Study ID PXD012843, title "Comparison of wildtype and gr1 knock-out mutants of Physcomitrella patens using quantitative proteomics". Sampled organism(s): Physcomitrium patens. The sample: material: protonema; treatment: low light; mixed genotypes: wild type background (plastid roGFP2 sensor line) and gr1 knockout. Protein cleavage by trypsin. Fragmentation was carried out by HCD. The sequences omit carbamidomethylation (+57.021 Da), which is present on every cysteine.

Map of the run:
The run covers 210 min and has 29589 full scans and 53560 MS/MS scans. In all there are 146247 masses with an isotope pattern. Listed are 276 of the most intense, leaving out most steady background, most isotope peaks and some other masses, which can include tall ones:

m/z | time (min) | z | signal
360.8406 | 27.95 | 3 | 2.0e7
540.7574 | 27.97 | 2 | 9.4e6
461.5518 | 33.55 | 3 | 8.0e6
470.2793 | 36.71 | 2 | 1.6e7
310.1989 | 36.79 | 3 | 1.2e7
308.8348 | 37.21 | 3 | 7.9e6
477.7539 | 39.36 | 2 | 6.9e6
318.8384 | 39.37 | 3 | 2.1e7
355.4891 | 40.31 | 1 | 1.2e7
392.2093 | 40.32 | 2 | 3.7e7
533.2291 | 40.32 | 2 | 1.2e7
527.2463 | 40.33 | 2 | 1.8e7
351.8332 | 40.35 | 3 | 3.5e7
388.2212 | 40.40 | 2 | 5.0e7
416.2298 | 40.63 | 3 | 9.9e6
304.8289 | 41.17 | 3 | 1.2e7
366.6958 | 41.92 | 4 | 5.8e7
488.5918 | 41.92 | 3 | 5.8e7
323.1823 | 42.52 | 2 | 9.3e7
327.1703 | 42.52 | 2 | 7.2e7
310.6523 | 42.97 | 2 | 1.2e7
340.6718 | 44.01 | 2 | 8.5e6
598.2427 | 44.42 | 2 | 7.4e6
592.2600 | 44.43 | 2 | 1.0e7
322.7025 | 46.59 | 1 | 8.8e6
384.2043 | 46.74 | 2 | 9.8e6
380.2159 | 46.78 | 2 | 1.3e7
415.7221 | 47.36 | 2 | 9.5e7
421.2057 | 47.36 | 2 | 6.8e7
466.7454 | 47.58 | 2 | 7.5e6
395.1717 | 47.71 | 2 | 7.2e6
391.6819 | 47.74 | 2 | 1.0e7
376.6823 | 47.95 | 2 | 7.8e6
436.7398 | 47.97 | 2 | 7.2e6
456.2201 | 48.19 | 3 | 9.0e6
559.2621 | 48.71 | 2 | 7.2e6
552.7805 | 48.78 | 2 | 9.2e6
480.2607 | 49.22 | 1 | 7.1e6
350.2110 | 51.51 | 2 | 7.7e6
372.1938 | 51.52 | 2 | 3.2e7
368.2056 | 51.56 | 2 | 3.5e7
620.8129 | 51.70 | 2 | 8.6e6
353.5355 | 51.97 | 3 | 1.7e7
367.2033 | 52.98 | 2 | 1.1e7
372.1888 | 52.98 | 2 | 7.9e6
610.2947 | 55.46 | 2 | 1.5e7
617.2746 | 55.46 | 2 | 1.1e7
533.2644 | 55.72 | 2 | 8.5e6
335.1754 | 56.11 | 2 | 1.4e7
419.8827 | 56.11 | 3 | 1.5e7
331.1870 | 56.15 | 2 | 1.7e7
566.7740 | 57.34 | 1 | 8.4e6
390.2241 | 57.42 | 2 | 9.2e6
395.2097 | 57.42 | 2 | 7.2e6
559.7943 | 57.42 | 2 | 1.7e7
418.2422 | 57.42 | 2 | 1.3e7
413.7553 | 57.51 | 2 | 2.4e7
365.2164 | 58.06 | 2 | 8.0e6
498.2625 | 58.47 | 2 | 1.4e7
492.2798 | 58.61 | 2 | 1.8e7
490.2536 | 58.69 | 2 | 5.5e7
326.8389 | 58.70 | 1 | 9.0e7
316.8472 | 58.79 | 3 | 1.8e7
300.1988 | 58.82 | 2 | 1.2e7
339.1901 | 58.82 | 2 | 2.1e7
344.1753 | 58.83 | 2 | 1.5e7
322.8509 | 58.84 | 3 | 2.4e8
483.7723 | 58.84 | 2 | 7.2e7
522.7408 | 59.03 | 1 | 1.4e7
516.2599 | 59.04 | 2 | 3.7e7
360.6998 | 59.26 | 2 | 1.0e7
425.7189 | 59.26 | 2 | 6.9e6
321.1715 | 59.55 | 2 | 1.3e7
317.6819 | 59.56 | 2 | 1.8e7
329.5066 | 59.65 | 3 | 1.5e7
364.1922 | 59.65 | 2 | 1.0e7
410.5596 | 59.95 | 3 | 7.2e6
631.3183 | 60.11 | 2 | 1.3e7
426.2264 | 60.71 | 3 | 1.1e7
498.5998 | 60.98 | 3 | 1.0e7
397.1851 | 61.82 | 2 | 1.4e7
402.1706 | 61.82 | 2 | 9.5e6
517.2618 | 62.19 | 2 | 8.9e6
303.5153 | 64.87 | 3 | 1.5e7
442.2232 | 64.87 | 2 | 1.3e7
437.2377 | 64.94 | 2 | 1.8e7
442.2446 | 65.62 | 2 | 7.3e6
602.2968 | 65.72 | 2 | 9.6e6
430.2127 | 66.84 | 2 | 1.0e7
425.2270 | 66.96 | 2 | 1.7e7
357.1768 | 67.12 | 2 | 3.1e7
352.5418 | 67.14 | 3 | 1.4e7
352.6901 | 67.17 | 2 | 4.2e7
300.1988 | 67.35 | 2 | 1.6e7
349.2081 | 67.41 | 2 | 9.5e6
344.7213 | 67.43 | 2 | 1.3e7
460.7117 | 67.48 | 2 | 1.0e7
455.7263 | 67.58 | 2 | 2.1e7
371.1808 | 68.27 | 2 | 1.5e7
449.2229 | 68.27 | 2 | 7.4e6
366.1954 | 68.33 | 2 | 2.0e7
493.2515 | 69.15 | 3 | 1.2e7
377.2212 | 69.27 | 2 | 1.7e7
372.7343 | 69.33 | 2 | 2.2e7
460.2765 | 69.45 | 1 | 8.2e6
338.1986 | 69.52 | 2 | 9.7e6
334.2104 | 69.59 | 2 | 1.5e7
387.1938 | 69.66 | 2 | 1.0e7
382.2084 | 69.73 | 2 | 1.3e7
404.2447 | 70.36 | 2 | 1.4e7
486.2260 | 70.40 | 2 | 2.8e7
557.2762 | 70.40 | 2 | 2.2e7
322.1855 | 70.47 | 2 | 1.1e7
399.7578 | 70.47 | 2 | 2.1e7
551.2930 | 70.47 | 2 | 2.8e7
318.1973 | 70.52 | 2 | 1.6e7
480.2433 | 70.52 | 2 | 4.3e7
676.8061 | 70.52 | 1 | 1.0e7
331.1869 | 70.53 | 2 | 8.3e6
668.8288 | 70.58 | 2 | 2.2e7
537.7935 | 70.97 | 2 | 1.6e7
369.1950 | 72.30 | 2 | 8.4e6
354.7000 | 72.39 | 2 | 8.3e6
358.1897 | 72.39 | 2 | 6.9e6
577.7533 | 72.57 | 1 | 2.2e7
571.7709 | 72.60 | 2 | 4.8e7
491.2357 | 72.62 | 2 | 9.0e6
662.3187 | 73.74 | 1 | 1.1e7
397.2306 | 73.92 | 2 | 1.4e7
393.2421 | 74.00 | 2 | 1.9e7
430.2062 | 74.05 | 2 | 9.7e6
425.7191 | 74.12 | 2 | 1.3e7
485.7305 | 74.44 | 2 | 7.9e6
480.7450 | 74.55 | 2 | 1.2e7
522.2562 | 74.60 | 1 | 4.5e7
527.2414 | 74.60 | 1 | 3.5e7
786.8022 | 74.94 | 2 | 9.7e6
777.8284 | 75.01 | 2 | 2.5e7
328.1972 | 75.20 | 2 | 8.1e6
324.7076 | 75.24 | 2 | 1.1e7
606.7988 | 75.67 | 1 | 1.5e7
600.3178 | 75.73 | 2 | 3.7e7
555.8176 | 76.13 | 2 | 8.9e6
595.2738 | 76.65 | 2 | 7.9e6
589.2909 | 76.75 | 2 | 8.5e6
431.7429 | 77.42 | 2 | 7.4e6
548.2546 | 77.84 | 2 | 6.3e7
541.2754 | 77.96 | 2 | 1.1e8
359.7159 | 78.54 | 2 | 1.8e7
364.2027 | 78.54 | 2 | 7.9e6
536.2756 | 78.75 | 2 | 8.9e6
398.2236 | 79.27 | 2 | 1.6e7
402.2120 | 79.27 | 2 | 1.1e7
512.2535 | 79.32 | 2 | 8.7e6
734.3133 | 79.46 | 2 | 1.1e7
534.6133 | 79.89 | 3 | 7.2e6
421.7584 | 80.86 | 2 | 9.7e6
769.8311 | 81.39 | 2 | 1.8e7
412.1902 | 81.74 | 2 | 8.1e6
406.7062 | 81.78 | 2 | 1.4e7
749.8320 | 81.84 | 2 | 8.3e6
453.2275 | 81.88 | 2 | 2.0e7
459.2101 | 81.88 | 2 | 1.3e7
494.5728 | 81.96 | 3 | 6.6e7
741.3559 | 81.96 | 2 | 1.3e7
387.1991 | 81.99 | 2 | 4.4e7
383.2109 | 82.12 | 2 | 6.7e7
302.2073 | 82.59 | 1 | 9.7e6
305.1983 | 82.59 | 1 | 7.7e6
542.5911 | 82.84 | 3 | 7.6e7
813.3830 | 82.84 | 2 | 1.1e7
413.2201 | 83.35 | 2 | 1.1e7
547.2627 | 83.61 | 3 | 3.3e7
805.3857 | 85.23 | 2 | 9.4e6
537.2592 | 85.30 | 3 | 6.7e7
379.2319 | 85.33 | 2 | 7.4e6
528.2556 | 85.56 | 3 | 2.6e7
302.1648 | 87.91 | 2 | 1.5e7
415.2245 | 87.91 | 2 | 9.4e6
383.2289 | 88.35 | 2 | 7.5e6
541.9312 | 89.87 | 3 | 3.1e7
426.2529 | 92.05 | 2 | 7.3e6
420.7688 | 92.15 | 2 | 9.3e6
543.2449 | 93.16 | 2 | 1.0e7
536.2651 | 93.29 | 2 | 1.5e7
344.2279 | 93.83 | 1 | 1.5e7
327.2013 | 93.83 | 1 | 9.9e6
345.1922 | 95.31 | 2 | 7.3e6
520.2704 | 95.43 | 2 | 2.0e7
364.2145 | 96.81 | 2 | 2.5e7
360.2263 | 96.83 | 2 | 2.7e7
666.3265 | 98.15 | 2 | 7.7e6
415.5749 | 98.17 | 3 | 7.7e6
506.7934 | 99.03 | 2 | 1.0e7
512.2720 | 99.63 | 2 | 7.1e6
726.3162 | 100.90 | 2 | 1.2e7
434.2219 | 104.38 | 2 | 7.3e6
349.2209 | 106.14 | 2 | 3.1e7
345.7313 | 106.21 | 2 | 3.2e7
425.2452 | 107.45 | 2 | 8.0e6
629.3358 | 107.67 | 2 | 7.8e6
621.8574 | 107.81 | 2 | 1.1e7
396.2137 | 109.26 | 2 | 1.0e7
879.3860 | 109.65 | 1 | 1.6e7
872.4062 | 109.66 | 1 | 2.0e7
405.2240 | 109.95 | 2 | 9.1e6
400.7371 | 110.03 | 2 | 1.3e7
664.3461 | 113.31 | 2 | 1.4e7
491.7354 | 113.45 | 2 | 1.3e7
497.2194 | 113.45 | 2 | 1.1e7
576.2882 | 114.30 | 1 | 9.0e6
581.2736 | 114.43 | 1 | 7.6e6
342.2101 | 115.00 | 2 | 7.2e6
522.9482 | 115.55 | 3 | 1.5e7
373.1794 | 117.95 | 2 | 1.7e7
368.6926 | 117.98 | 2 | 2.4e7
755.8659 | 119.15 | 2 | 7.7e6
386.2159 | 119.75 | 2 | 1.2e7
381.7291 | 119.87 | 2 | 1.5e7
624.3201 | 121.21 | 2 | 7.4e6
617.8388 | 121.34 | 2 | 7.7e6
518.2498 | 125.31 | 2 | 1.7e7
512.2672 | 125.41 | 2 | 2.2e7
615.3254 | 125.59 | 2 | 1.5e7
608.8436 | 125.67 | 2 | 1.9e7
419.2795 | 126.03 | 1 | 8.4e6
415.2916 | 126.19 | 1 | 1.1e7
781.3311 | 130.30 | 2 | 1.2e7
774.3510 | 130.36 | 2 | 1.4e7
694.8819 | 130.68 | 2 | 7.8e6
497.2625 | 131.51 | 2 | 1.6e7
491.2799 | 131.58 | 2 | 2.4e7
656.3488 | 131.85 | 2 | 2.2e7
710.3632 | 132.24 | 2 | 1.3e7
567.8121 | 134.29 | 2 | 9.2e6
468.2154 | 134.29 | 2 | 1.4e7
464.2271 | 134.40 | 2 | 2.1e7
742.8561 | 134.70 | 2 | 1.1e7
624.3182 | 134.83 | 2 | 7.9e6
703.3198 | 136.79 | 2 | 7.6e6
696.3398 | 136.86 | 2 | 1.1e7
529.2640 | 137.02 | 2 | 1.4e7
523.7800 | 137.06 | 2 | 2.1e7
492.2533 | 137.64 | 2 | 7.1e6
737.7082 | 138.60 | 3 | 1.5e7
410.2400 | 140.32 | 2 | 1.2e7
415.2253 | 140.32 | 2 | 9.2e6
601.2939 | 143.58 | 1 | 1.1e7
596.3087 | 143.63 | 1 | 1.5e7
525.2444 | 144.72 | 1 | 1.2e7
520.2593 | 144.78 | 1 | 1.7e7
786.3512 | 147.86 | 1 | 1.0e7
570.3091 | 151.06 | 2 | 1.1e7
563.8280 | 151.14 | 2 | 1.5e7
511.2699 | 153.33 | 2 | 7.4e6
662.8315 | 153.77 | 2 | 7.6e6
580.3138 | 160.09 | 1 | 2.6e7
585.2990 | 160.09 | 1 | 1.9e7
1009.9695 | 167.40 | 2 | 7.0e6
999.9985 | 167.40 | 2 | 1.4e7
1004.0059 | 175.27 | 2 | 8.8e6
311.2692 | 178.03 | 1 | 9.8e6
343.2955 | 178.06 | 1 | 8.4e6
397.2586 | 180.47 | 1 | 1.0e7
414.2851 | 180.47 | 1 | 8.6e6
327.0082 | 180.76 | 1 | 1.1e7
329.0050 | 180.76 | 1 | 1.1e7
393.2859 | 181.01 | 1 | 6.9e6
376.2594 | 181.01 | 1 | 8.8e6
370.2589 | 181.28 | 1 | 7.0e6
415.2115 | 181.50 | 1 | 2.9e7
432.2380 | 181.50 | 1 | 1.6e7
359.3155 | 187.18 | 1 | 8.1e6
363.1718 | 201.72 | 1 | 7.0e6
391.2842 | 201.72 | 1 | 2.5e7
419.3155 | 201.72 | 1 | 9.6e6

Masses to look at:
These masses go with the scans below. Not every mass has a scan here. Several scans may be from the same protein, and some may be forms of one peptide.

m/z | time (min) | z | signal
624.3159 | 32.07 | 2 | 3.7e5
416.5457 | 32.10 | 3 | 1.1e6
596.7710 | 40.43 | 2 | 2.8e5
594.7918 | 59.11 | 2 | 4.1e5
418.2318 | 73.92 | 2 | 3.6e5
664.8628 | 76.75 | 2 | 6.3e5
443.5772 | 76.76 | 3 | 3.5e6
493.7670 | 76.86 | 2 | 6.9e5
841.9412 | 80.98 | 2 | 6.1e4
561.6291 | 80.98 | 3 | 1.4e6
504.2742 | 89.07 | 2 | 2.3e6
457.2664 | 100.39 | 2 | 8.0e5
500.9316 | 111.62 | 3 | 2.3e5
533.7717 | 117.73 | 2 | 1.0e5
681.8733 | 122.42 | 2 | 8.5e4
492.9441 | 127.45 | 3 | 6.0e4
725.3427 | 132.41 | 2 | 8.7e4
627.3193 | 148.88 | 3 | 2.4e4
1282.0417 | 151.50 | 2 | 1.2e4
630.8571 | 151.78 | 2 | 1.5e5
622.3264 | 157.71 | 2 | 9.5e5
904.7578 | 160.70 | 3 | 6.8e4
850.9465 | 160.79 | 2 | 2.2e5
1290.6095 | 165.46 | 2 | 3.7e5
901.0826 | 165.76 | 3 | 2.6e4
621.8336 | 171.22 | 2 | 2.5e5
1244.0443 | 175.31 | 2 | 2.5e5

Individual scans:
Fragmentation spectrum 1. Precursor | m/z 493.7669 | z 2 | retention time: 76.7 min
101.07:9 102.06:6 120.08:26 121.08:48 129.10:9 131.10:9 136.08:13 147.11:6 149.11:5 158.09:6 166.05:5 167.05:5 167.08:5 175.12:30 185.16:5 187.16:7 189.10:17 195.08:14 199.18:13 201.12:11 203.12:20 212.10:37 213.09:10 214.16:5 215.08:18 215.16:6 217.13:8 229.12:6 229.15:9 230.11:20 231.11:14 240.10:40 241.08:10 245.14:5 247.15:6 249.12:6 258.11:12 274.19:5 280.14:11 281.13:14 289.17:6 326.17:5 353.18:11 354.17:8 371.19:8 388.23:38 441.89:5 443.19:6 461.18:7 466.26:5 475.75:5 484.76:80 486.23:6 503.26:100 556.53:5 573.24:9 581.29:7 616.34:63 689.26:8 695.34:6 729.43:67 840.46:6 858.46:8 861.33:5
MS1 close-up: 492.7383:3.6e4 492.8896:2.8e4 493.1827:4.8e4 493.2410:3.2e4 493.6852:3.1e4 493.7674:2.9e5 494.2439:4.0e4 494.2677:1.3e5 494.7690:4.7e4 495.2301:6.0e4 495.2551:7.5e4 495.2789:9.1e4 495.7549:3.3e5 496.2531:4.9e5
Peptide: QELIDNVR (almost certain)
From: 6-phosphogluconate dehydrogenase, decarboxylating (LOC112289741, A9U2X9)
Marked peaks:
m/z 503.26: y(4)
m/z 484.76: prec-H2O++
m/z 729.43: y(6)
m/z 616.34: y(5)
m/z 240.10: b(2)-H2O
m/z 388.23: y(3)
m/z 175.12: y(1)
m/z 230.11: a(2)
m/z 258.11: b(2)
m/z 201.12: internal ID-CO
m/z 353.18: b(3)-H2O
m/z 241.08: b(2)-NH3
m/z 101.07: a(1)
m/z 354.17: b(3)-NH3
m/z 858.46: y(7)
m/z 371.19: b(3)
m/z 581.29: b(5)-H2O
m/z 158.09: y(1)-NH3
m/z 486.23: y(4)-NH3
m/z 695.34: b(6)-H2O
m/z 229.12: internal ID
m/z 102.06: immonium E
m/z 466.26: b(4)-H2O
m/z 274.19: y(2)

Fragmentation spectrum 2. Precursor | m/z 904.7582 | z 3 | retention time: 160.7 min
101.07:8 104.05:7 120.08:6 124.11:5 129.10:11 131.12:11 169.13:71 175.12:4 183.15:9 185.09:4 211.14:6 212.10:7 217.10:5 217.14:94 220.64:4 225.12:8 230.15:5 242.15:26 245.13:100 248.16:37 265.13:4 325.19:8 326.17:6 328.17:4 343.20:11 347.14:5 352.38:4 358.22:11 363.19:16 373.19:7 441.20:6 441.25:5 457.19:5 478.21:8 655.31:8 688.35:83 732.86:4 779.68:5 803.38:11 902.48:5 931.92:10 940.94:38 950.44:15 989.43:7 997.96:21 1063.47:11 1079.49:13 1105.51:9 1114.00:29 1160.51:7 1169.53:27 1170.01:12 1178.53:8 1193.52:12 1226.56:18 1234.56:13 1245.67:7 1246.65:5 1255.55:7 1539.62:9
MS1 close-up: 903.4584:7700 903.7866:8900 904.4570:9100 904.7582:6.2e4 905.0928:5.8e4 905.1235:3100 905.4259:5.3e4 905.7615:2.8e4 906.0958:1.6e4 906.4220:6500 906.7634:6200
Peptide: LMIQTMNPADENKFEFDPLDDTK (almost certain)
From: Catalase (LOC112275088, A9U1M6)
Marked peaks:
m/z 245.13: b(2)
m/z 217.14: a(2)
m/z 688.35: y(6)
m/z 940.94: y(16)++
m/z 248.16: y(2)
m/z 1114.00: y(19)++
m/z 1169.53: y(20)-NH3++
m/z 242.15: internal IQ
m/z 997.96: y(17)++
m/z 1226.56: y(10)
m/z 363.19: y(3)
m/z 950.44: y(8)
m/z 1079.49: y(9)
m/z 1234.56: y(21)++
m/z 129.10: y(1)-H2O
m/z 1063.47: y(18)++
m/z 803.38: y(7)
m/z 358.22: b(3)
m/z 343.20: internal IQT
m/z 931.92: y(16)-H2O++
m/z 183.15: internal PL-CO
m/z 325.19: internal IQT-H2O
m/z 655.31: internal PADENK
m/z 478.21: y(4)
m/z 101.07: immonium Q
m/z 212.10: internal NP
m/z 989.43: y(17)-NH3++
m/z 373.19: internal MIQ
m/z 104.05: immonium M
m/z 211.14: internal PL
m/z 326.17: internal DPL
m/z 120.08: immonium F
m/z 441.20: internal DPLD
m/z 230.15: y(2)-H2O
m/z 347.14: internal TMN

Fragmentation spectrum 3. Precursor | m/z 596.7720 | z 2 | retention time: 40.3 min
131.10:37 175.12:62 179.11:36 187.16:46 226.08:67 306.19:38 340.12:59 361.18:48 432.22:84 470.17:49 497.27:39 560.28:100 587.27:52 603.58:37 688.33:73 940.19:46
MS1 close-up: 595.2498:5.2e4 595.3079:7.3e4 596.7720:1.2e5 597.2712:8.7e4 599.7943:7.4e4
Peptide: ENNFQQAGER (almost certain)
From: Catalase (LOC112275088, A9U1M6)
Marked peaks:
m/z 560.28: y(5)
m/z 432.22: y(4)
m/z 688.33: y(6)
m/z 226.08: b(2)-H2O
m/z 175.12: y(1)
m/z 340.12: b(3)-H2O
m/z 361.18: y(3)

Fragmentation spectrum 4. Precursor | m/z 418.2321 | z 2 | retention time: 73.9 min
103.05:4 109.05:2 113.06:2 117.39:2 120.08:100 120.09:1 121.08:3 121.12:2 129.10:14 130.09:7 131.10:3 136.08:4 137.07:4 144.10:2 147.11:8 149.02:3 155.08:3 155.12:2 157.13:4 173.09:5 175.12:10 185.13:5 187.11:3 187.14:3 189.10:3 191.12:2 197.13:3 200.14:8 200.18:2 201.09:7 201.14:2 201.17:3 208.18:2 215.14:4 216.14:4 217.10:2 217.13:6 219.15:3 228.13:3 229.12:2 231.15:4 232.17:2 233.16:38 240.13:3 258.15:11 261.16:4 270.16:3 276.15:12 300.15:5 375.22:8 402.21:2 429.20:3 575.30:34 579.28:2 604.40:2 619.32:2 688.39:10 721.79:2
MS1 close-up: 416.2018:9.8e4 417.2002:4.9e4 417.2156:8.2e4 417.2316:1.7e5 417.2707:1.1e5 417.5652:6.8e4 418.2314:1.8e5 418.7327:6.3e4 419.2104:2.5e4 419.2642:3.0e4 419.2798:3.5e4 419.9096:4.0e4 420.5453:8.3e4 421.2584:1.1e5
Peptide: FLAEVEK (highly likely)
From: Rhodanese domain-containing protein (LOC112293739, A9SIC2)
Marked peaks:
m/z 120.08: immonium F
m/z 233.16: a(2)
m/z 575.30: y(5)
m/z 129.10: y(1)-H2O
m/z 276.15: y(2)
m/z 258.15: y(2)-H2O
m/z 688.39: y(6)
m/z 375.22: y(3)
m/z 147.11: y(1)
m/z 201.09: internal AE
m/z 130.09: y(1)-NH3
m/z 300.15: internal AEV
m/z 185.13: internal LA
m/z 173.09: internal AE-CO
m/z 261.16: b(2)
m/z 157.13: internal LA-CO
m/z 429.20: internal AEVE
m/z 229.12: internal EV

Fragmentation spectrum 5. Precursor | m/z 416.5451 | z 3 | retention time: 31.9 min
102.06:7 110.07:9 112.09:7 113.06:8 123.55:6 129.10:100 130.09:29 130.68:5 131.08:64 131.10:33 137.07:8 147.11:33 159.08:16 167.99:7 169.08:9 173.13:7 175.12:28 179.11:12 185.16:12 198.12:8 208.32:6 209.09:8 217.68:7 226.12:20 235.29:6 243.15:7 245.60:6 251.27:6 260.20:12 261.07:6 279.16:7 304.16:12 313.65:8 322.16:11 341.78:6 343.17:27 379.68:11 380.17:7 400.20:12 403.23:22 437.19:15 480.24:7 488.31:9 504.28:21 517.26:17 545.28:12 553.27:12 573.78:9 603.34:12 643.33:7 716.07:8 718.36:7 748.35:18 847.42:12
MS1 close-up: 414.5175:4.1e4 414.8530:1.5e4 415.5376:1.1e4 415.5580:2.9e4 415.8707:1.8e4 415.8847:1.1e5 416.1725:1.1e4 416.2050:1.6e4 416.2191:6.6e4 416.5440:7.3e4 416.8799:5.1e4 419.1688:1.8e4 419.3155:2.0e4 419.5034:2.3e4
Peptide: SANKVDETVER (almost certain)
From: 6-phosphogluconate dehydrogenase, decarboxylating (LOC112289741, A9U2X9)
Marked peaks:
m/z 131.08: a(2)
m/z 175.12: y(1)
m/z 403.23: y(3)
m/z 504.28: y(4)
m/z 748.35: y(6)
m/z 159.08: b(2)
m/z 304.16: y(2)
m/z 847.42: y(7)
m/z 545.28: y(9)++
m/z 112.09: immonium R-NH3
m/z 102.06: immonium E

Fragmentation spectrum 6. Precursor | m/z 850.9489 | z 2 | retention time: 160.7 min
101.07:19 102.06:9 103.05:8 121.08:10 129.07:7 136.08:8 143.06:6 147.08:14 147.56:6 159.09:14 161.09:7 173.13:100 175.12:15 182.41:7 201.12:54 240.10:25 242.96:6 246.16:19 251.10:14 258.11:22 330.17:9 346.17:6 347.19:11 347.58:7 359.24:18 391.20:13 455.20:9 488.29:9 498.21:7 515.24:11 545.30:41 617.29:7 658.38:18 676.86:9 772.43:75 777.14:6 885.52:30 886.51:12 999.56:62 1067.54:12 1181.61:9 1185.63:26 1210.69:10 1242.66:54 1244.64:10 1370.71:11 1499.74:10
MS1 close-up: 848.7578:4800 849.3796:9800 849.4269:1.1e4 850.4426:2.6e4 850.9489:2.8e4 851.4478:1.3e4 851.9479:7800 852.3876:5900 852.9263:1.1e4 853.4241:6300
Peptide: SIEQGWNLNLGELAR as its M+1 isotope (highly likely)
From: 6-phosphogluconate dehydrogenase, decarboxylating (LOC112292009, A9SCV7)
Marked peaks:
m/z 173.13: a(2)
m/z 772.43: y(7)
m/z 999.56: y(9)
m/z 1242.66: y(11)
m/z 201.12: b(2)
m/z 545.30: y(5)
m/z 885.52: y(8)
m/z 1185.63: y(10)
m/z 240.10: internal EQ-H2O
m/z 258.11: internal EQ
m/z 101.07: immonium Q
m/z 246.16: y(2)
m/z 359.24: y(3)
m/z 658.38: y(6)
m/z 175.12: y(1)
m/z 159.09: immonium W
m/z 515.24: b(5)
m/z 1370.71: y(12)
m/z 1499.74: y(13)
m/z 102.06: immonium E
m/z 488.29: y(4)
m/z 330.17: b(3)
m/z 676.86: y(12)-H2O++
m/z 498.21: b(5)-NH3

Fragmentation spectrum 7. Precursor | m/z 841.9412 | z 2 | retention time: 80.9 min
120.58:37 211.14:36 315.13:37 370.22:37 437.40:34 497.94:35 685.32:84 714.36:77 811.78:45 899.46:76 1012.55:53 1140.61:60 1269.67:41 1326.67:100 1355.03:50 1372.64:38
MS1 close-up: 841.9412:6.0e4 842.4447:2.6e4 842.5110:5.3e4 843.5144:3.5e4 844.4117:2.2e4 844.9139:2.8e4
Peptide: AAITGEQLTIGSHEQK (highly likely)
From: 6-phosphogluconate dehydrogenase, decarboxylating (LOC112289741, A9U2X9)
Marked peaks:
m/z 1326.67: y(12)
m/z 685.32: y(6)
m/z 714.36: y(13)++
m/z 899.46: y(8)
m/z 1140.61: y(10)
m/z 1012.55: y(9)
m/z 1269.67: y(11)
m/z 315.13: internal GEQ

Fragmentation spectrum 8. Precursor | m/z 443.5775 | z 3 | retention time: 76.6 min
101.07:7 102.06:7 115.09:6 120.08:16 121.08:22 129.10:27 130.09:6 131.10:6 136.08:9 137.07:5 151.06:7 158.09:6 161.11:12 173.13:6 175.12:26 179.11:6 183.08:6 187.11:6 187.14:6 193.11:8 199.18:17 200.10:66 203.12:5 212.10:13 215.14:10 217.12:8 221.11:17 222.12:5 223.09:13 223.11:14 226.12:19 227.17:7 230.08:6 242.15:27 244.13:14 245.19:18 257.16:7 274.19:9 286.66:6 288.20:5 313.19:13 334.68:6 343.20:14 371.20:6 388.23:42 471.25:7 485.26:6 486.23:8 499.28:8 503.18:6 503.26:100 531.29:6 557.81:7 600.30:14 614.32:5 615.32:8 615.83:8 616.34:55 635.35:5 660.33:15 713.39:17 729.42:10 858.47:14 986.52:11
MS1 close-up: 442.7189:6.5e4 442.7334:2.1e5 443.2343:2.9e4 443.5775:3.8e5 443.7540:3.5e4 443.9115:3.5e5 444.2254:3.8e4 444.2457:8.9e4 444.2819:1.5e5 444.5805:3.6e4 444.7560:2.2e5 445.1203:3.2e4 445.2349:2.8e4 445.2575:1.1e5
Relative to scan 1, this peptide measures about 342.19 Da heavier. Recurring here: scan 1's y(1), y(2), y(3), y(4), y(5), y(6) and y(7). Moved by the same mass: that scan's b(2) to 600.30 (b(5) here), b(3) to 713.39 (b(6) here).
Peptide: VDKQELIDNVR (almost certain)
From: 6-phosphogluconate dehydrogenase, decarboxylating (LOC112289741, A9U2X9)
Marked peaks:
m/z 503.26: y(4)
m/z 616.34: y(5)
m/z 388.23: y(3)
m/z 175.12: y(1)
m/z 713.39: b(6)
m/z 199.18: internal LI-CO
m/z 343.20: b(3)
m/z 600.30: b(5)
m/z 858.47: y(7)
m/z 244.13: internal DK
m/z 986.52: y(8)
m/z 729.42: y(6)
m/z 274.19: y(2)
m/z 499.28: internal KQEL
m/z 486.23: y(4)-NH3
m/z 257.16: y(2)-NH3
m/z 227.17: internal LI
m/z 557.81: y(9)++
m/z 101.07: immonium Q
m/z 102.06: immonium E
m/z 471.25: b(4)
m/z 187.11: a(2)
m/z 371.20: y(3)-NH3
m/z 158.09: y(1)-NH3
m/z 230.08: internal DN

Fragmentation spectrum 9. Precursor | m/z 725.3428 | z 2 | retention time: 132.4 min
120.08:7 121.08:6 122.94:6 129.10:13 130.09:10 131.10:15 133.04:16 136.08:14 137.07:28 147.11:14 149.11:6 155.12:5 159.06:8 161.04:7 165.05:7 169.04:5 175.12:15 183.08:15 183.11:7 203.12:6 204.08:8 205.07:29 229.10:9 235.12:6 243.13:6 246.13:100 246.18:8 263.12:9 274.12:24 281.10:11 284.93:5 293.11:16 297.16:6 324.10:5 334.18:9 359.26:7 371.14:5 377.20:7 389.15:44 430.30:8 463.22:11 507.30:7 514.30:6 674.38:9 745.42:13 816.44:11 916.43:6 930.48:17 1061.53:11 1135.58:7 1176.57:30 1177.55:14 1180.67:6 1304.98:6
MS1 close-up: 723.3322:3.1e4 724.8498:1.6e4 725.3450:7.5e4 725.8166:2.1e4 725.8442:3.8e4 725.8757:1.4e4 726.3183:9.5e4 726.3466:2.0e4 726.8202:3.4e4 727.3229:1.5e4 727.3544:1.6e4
Peptide: CLDMNAAEDAIVK (almost certain)
From: Thiamine thiazole synthase 1, chloroplastic (THI1-1, A9RHX1) (or a close relative)
Marked peaks:
m/z 246.13: a(2)
m/z 389.15: b(3)
m/z 1176.57: y(11)
m/z 274.12: b(2)
m/z 930.48: y(9)
m/z 133.04: a(1)
m/z 147.11: y(1)
m/z 745.42: y(7)
m/z 129.10: y(1)-H2O
m/z 816.44: y(8)
m/z 1061.53: y(10)
m/z 130.09: y(1)-NH3
m/z 674.38: y(6)
m/z 430.30: y(4)
m/z 246.18: y(2)
m/z 359.26: y(3)
m/z 371.14: b(3)-H2O

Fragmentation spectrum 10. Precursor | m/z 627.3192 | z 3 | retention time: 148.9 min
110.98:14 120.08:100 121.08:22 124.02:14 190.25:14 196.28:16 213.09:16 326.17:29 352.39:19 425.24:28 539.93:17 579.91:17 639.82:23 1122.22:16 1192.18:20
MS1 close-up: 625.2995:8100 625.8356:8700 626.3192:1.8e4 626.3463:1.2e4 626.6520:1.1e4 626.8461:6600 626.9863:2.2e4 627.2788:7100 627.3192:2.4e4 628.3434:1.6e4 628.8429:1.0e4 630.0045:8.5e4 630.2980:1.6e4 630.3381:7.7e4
Peptide: no reliable match

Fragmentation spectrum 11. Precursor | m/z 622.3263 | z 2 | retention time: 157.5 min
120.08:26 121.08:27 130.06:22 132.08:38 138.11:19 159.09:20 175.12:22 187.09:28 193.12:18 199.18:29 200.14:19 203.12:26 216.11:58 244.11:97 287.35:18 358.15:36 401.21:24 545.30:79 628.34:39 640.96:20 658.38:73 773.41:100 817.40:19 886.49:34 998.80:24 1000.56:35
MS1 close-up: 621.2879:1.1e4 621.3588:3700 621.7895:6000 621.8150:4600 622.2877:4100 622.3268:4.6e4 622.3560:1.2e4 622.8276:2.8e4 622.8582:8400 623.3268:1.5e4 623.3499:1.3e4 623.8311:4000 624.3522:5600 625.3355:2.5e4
Peptide: GWNLDLGELAR (almost certain)
From: 6-phosphogluconate dehydrogenase, decarboxylating (LOC112289741, A9U2X9)
Marked peaks:
m/z 773.41: y(7)
m/z 244.11: b(2)
m/z 545.30: y(5)
m/z 658.38: y(6)
m/z 216.11: a(2)
m/z 358.15: b(3)
m/z 1000.56: y(9)
m/z 886.49: y(8)
m/z 175.12: y(1)
m/z 159.09: immonium W

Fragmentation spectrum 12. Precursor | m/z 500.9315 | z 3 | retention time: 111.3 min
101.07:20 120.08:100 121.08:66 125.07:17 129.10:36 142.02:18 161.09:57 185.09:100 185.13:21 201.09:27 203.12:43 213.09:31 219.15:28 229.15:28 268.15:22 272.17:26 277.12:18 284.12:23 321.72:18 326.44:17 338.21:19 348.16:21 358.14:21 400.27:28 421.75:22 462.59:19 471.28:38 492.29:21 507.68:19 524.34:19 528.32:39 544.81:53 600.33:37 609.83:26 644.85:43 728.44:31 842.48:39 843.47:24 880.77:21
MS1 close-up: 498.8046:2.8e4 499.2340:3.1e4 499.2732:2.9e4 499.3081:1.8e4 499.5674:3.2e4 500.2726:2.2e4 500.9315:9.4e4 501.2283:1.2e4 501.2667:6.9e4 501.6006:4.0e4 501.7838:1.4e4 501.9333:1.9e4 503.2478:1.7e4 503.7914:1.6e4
Peptide: DPAEFVNSIQKPR (almost certain)
From: 6-phosphogluconate dehydrogenase, decarboxylating (LOC112289741, A9U2X9)
Marked peaks:
m/z 120.08: immonium F
m/z 185.09: a(2)
m/z 544.81: y(9)++
m/z 644.85: y(11)++
m/z 528.32: y(4)
m/z 842.48: y(7)
m/z 471.28: y(8)++
m/z 600.33: y(10)-H2O++
m/z 728.44: y(6)
m/z 213.09: b(2)
m/z 400.27: y(3)
m/z 201.09: internal AE
m/z 272.17: y(2)
m/z 284.12: b(3)
m/z 421.75: y(7)++
m/z 348.16: internal AEF
m/z 101.07: immonium Q
m/z 462.59: y(12)+++
m/z 277.12: internal EF

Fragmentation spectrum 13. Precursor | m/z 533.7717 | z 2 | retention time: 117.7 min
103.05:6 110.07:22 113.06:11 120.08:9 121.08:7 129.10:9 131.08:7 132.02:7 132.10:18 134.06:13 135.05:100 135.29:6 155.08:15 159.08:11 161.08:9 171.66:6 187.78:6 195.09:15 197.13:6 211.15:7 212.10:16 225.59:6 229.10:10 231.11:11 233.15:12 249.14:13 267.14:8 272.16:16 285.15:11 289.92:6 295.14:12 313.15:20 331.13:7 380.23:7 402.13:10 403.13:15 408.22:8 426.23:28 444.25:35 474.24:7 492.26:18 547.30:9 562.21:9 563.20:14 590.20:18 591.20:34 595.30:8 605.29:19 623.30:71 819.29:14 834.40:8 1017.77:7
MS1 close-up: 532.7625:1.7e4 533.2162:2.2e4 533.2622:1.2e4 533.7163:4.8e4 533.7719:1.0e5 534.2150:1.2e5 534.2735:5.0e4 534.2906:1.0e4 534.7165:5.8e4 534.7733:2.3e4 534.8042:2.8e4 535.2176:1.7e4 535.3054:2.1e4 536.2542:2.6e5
Peptide: HGPSLMPGGTL (almost certain)
From: 6-phosphogluconate dehydrogenase, decarboxylating (LOC112289741, A9U2X9)
Marked peaks:
m/z 623.30: b(6)
m/z 444.25: y(5)
m/z 426.23: y(5)-H2O
m/z 110.07: immonium H
m/z 313.15: internal PGGT
m/z 605.29: b(6)-H2O
m/z 132.10: y(1)
m/z 492.26: b(5)
m/z 272.16: y(3)-H2O
m/z 212.10: internal PGG
m/z 195.09: b(2)
m/z 233.15: y(2)
m/z 834.40: b(9)
m/z 595.30: a(6)

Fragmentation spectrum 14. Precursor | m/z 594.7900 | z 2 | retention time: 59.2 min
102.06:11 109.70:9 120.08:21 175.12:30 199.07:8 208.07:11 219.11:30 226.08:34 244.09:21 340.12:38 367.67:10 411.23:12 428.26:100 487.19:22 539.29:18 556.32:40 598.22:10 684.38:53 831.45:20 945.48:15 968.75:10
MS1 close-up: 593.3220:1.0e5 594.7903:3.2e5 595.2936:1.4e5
Peptide: ENNFQQPGVR (almost certain)
From: a variant or close relative of Catalase (LOC112275088, A9U1M6)
Marked peaks:
m/z 428.26: y(4)
m/z 684.38: y(6)
m/z 556.32: y(5)
m/z 340.12: b(3)-H2O
m/z 226.08: b(2)-H2O
m/z 175.12: y(1)
m/z 487.19: b(4)-H2O
m/z 120.08: immonium F
m/z 244.09: b(2)
m/z 831.45: y(7)
m/z 539.29: y(5)-NH3
m/z 945.48: y(8)
m/z 411.23: y(4)-NH3
m/z 102.06: a(1)

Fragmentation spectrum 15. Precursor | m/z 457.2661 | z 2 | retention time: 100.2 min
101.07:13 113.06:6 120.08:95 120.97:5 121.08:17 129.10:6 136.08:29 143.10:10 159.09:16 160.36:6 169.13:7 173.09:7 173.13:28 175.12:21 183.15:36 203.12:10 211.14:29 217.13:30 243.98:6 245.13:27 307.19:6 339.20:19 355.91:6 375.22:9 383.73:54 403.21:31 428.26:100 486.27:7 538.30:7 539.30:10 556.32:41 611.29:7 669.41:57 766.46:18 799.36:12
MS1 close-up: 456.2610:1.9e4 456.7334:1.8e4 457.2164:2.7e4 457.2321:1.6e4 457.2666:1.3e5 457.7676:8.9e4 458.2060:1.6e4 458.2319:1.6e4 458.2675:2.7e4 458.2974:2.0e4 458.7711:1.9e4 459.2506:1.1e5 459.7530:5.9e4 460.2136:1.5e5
Peptide: FPLQPVGR (almost certain)
From: Catalase (LOC112275088, A9U1M6)
Marked peaks:
m/z 428.26: y(4)
m/z 120.08: immonium F
m/z 669.41: y(6)
m/z 383.73: y(7)++
m/z 556.32: y(5)
m/z 183.15: internal PL-CO
m/z 217.13: a(2)
m/z 211.14: internal PL
m/z 245.13: b(2)
m/z 175.12: y(1)
m/z 339.20: internal PLQ
m/z 766.46: y(7)
m/z 101.07: immonium Q
m/z 539.30: y(5)-NH3
m/z 375.22: y(7)-NH3++
m/z 486.27: b(4)

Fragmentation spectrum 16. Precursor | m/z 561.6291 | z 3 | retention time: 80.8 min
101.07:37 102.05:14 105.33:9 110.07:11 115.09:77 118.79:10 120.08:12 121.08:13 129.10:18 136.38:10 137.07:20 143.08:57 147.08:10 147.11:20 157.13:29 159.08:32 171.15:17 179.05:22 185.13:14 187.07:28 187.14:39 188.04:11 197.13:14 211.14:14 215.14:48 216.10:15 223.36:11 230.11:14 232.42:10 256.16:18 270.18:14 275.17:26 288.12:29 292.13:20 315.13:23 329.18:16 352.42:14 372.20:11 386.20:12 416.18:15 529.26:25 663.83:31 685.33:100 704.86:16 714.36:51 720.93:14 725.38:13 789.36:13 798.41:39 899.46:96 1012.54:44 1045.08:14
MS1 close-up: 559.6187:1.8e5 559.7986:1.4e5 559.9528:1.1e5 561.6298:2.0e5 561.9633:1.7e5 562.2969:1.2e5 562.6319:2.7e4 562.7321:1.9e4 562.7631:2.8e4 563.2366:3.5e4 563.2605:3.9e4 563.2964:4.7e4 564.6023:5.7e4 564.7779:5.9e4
The same neutral mass as scan 7, at another charge and at about the same time. Recurring here: scan 7's y(6), y(8), y(9) and y(13)++.
Peptide: AAITGEQLTIGSHEQK (almost certain)
From: 6-phosphogluconate dehydrogenase, decarboxylating (LOC112289741, A9U2X9)
Marked peaks:
m/z 685.33: y(6)
m/z 899.46: y(8)
m/z 115.09: a(2)
m/z 143.08: b(2)
m/z 714.36: y(13)++
m/z 215.14: internal IT
m/z 1012.54: y(9)
m/z 187.14: internal IT-CO
m/z 798.41: y(7)
m/z 101.07: immonium Q
m/z 159.08: internal TG
m/z 663.83: y(12)++
m/z 288.12: internal TGE
m/z 157.13: internal AI-CO
m/z 187.07: internal GE
m/z 275.17: y(2)
m/z 315.13: internal GEQ
m/z 147.11: y(1)
m/z 129.10: y(1)-H2O
m/z 256.16: b(3)
m/z 704.86: b(14)++
m/z 197.13: internal IT-H2O
m/z 185.13: internal AI
m/z 102.05: immonium E
m/z 386.20: y(3)-H2O
m/z 110.07: immonium H

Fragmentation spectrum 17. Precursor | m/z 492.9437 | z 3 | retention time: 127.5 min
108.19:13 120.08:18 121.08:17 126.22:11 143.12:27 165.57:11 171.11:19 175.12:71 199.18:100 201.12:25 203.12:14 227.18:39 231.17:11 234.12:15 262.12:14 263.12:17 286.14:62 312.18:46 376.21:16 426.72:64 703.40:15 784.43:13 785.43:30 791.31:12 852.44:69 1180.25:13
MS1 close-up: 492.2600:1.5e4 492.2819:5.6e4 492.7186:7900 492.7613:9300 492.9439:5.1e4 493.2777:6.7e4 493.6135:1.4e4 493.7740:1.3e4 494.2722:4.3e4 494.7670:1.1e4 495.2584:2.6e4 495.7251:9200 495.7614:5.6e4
Peptide: LLAVDIPTAGVDHR (more likely than not)
From: Uncharacterized protein (LOC112284928, A0A2K1KC52), if the peptide is right
Marked peaks:
m/z 199.18: a(2)
m/z 175.12: y(1)
m/z 852.44: y(8)
m/z 426.72: y(8)++
m/z 286.14: internal AVD
m/z 312.18: y(2)
m/z 227.18: b(2)
m/z 143.12: internal AV-CO
m/z 171.11: internal AV

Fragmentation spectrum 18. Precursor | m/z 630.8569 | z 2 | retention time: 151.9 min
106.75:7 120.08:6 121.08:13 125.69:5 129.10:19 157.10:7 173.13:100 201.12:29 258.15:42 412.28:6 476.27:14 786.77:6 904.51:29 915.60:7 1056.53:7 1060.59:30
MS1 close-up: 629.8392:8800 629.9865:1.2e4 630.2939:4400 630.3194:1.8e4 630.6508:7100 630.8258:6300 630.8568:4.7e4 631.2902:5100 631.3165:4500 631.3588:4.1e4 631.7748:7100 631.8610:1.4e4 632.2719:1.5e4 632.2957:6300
Peptide: SLGVSDLLTEVK (highly likely)
From: 6-phosphogluconate dehydrogenase, decarboxylating (LOC112289741, A9U2X9)
Marked peaks:
m/z 173.13: a(2)
m/z 258.15: b(3)
m/z 1060.59: y(10)
m/z 201.12: b(2)
m/z 904.51: y(8)
m/z 129.10: y(1)-H2O
m/z 476.27: y(4)
m/z 157.10: internal GV

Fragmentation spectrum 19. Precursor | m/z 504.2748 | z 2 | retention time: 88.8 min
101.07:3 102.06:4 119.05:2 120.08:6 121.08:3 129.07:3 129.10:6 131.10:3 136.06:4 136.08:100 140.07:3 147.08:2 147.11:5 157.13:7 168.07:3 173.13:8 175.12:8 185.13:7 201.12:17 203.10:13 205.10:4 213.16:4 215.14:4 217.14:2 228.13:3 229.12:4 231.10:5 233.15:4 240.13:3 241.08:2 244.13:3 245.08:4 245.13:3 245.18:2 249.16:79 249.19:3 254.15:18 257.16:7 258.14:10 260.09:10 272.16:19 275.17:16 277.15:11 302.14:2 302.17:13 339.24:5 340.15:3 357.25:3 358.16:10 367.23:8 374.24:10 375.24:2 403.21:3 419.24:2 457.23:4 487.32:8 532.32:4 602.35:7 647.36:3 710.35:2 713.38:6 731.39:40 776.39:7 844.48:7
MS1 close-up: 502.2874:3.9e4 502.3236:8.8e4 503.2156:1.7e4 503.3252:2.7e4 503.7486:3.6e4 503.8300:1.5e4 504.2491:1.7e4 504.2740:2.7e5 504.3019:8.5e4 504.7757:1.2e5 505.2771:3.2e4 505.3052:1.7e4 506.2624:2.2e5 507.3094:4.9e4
Peptide: YIEDIVQK (almost certain)
From: 6-phosphogluconate dehydrogenase, decarboxylating (LOC112289741, A9U2X9)
Marked peaks:
m/z 136.08: immonium Y
m/z 249.16: a(2)
m/z 731.39: y(6)
m/z 201.12: internal DI-CO
m/z 275.17: y(2)
m/z 277.15: b(2)
m/z 258.14: y(2)-NH3
m/z 358.16: internal IED
m/z 374.24: y(3)
m/z 487.32: y(4)
m/z 844.48: y(7)
m/z 602.35: y(5)
m/z 257.16: y(2)-H2O
m/z 713.38: y(6)-H2O
m/z 129.10: y(1)-H2O
m/z 147.11: y(1)
m/z 102.06: immonium E
m/z 213.16: internal IV
m/z 457.23: internal EDIV
m/z 229.12: internal DI
m/z 245.08: internal ED
m/z 228.13: internal VQ
m/z 340.15: internal IED-H2O
m/z 101.07: immonium Q

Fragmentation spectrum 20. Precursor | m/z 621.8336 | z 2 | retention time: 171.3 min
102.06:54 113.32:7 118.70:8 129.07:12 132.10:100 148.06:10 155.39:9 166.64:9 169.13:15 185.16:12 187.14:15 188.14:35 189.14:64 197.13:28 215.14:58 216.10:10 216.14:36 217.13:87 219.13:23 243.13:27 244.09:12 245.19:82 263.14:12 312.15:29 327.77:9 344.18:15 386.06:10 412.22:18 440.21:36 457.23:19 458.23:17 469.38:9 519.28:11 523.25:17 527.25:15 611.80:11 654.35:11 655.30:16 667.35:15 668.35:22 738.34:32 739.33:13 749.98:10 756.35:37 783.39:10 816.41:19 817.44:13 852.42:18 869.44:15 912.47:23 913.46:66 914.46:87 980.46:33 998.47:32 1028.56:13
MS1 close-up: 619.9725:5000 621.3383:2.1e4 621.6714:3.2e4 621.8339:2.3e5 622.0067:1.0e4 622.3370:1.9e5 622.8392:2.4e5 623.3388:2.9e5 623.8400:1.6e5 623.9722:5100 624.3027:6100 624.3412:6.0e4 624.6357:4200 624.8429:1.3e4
Peptide: AGSPVDQTIELL (almost certain)
From: 6-phosphogluconate dehydrogenase, decarboxylating (LOC112289741, A9U2X9)
Marked peaks:
m/z 132.10: y(1)
m/z 245.19: y(2)
m/z 102.06: immonium E
m/z 756.35: b(8)
m/z 440.21: internal PVDQ
m/z 980.46: b(10)-H2O
m/z 738.34: b(8)-H2O
m/z 998.47: b(10)
m/z 312.15: internal PVD
m/z 412.22: b(5)
m/z 655.30: b(7)
m/z 344.18: internal TIE
m/z 869.44: b(9)
m/z 739.33: b(8)-NH3
m/z 129.07: b(2)
m/z 654.35: internal PVDQTI
m/z 216.10: b(3)

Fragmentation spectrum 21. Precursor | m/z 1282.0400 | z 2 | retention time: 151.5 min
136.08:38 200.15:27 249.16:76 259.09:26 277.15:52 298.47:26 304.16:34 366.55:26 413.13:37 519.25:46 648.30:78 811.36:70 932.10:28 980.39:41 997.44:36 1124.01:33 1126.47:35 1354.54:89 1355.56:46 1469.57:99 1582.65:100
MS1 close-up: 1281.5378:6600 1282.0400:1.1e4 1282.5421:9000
Peptide: YLEEGDCIIDGGNEWYENTER as its M+1 isotope (almost certain)
From: 6-phosphogluconate dehydrogenase, decarboxylating (LOC112289741, A9U2X9)
Marked peaks:
m/z 1582.65: y(13)
m/z 1469.57: y(12)
m/z 1354.54: y(11)
m/z 648.30: y(5)
m/z 249.16: a(2)
m/z 811.36: y(6)
m/z 277.15: b(2)
m/z 519.25: y(4)
m/z 980.39: b(8)
m/z 136.08: immonium Y
m/z 997.44: y(7)
m/z 1126.47: y(8)
m/z 304.16: y(2)
m/z 259.09: internal EE

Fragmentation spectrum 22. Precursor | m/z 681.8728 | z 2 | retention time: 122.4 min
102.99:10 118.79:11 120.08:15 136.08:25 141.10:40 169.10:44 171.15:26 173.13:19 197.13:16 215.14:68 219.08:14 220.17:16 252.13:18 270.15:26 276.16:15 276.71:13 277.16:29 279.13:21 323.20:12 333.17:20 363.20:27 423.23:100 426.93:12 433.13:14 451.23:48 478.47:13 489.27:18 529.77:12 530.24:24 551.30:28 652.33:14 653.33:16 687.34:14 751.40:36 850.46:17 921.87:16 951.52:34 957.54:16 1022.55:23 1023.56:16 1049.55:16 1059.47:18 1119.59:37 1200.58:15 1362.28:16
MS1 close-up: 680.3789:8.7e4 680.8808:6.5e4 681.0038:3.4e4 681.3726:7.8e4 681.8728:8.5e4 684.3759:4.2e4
Peptide: EIPATVVYENVK as its M+1 isotope (almost certain)
From: HIT domain-containing protein (LOC112279975, A0A2K1KUC9)
Marked peaks:
m/z 215.14: a(2)
m/z 1119.59: y(10)
m/z 751.40: y(6)
m/z 951.52: y(8)
m/z 551.30: y(10)-H2O++
m/z 270.15: internal PAT
m/z 136.08: immonium Y
m/z 1022.55: y(9)
m/z 252.13: internal PAT-H2O
m/z 489.27: y(4)
m/z 850.46: y(7)
m/z 653.33: y(5) M+1
m/z 652.33: y(5)

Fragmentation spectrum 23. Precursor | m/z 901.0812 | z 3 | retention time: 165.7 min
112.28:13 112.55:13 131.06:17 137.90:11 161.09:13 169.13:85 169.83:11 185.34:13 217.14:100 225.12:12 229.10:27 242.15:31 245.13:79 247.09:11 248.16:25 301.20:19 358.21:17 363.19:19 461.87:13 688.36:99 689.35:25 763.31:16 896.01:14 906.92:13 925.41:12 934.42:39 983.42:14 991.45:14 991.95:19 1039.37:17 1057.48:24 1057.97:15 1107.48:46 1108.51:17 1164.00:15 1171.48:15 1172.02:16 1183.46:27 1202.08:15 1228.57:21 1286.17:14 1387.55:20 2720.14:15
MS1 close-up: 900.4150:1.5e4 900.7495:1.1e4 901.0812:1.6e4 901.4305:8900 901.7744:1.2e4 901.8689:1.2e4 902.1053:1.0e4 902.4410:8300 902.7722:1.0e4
Peptide: LMIQTMNPADEDKFDFDPLDDTK as its M+2 isotope (highly likely)
From: a variant or close relative of Catalase (LOC112275088, A9U1M6)
Marked peaks:
m/z 217.14: a(2)
m/z 688.36: y(6)
m/z 245.13: b(2)
m/z 1107.48: y(19)++
m/z 934.42: y(16)++
m/z 242.15: internal IQ
m/z 248.16: y(2)
m/z 991.95: y(17)++ M+1
m/z 363.19: y(3)
m/z 358.21: b(3)
m/z 991.45: y(17)++
m/z 925.41: y(16)-H2O++

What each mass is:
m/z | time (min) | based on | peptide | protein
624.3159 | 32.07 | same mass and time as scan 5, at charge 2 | SANKVDETVER | 6-phosphogluconate dehydrogenase, decarboxylating (A9U2X9)
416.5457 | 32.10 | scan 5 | SANKVDETVER | 6-phosphogluconate dehydrogenase, decarboxylating (A9U2X9)
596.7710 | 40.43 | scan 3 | ENNFQQAGER | Catalase (A9U1M6)
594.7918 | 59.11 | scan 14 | ENNFQQPGVR | a variant or close relative of Catalase (A9U1M6)
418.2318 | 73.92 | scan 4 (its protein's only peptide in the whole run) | FLAEVEK | Rhodanese domain-containing protein (A9SIC2) (rests on one peptide)
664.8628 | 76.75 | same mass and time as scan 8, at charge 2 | VDKQELIDNVR | 6-phosphogluconate dehydrogenase, decarboxylating (A9U2X9)
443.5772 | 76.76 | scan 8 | VDKQELIDNVR | 6-phosphogluconate dehydrogenase, decarboxylating (A9U2X9)
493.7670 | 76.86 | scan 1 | QELIDNVR | 6-phosphogluconate dehydrogenase, decarboxylating (A9U2X9)
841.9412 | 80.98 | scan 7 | AAITGEQLTIGSHEQK | 6-phosphogluconate dehydrogenase, decarboxylating (A9U2X9)
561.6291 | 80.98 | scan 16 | AAITGEQLTIGSHEQK | 6-phosphogluconate dehydrogenase, decarboxylating (A9U2X9)
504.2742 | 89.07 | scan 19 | YIEDIVQK | 6-phosphogluconate dehydrogenase, decarboxylating (A9U2X9)
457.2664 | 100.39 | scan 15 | FPLQPVGR | Catalase (A9U1M6)
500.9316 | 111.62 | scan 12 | DPAEFVNSIQKPR | 6-phosphogluconate dehydrogenase, decarboxylating (A9U2X9)
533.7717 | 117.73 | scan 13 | HGPSLMPGGTL | 6-phosphogluconate dehydrogenase, decarboxylating (A9U2X9)
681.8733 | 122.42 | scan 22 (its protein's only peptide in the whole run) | EIPATVVYENVK as its M+1 isotope | HIT domain-containing protein (A0A2K1KUC9) (rests on one peptide)
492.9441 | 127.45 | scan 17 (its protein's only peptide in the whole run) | LLAVDIPTAGVDHR (uncertain) | Uncharacterized protein (A0A2K1KC52), if the peptide is right (rests on one peptide)
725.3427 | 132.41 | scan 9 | CLDMNAAEDAIVK | THI1-1 (or a close relative)
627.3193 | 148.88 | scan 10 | unknown | -
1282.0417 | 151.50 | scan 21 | YLEEGDCIIDGGNEWYENTER as its M+1 isotope | 6-phosphogluconate dehydrogenase, decarboxylating (A9U2X9)
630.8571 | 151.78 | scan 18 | SLGVSDLLTEVK | 6-phosphogluconate dehydrogenase, decarboxylating (A9U2X9)
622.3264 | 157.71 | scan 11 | GWNLDLGELAR | 6-phosphogluconate dehydrogenase, decarboxylating (A9U2X9)
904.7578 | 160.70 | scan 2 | LMIQTMNPADENKFEFDPLDDTK | Catalase (A9U1M6)
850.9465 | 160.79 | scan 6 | SIEQGWNLNLGELAR as its M+1 isotope | 6-phosphogluconate dehydrogenase, decarboxylating (A9SCV7)
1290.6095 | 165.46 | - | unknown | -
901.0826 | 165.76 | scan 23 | LMIQTMNPADEDKFDFDPLDDTK as its M+2 isotope | a variant or close relative of Catalase (A9U1M6)
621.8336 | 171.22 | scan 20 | AGSPVDQTIELL | 6-phosphogluconate dehydrogenase, decarboxylating (A9U2X9)
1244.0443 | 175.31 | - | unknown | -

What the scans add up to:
- Scans 1, 5, 7, 8, 11, 12, 13, 16, 18, 19, 20 and 21: 11 peptides of 6-phosphogluconate dehydrogenase, decarboxylating (LOC112289741, A9U2X9). These scans cover residues 38-48, 62-74, 82-93, 96-116, 142-152, 157-164, 311-333, 359-369 and 489-504 of its 506 residues.
- Scans 2, 3, 14, 15 and 23: 5 peptides of Catalase (LOC112275088, A9U1M6) or of its close relatives.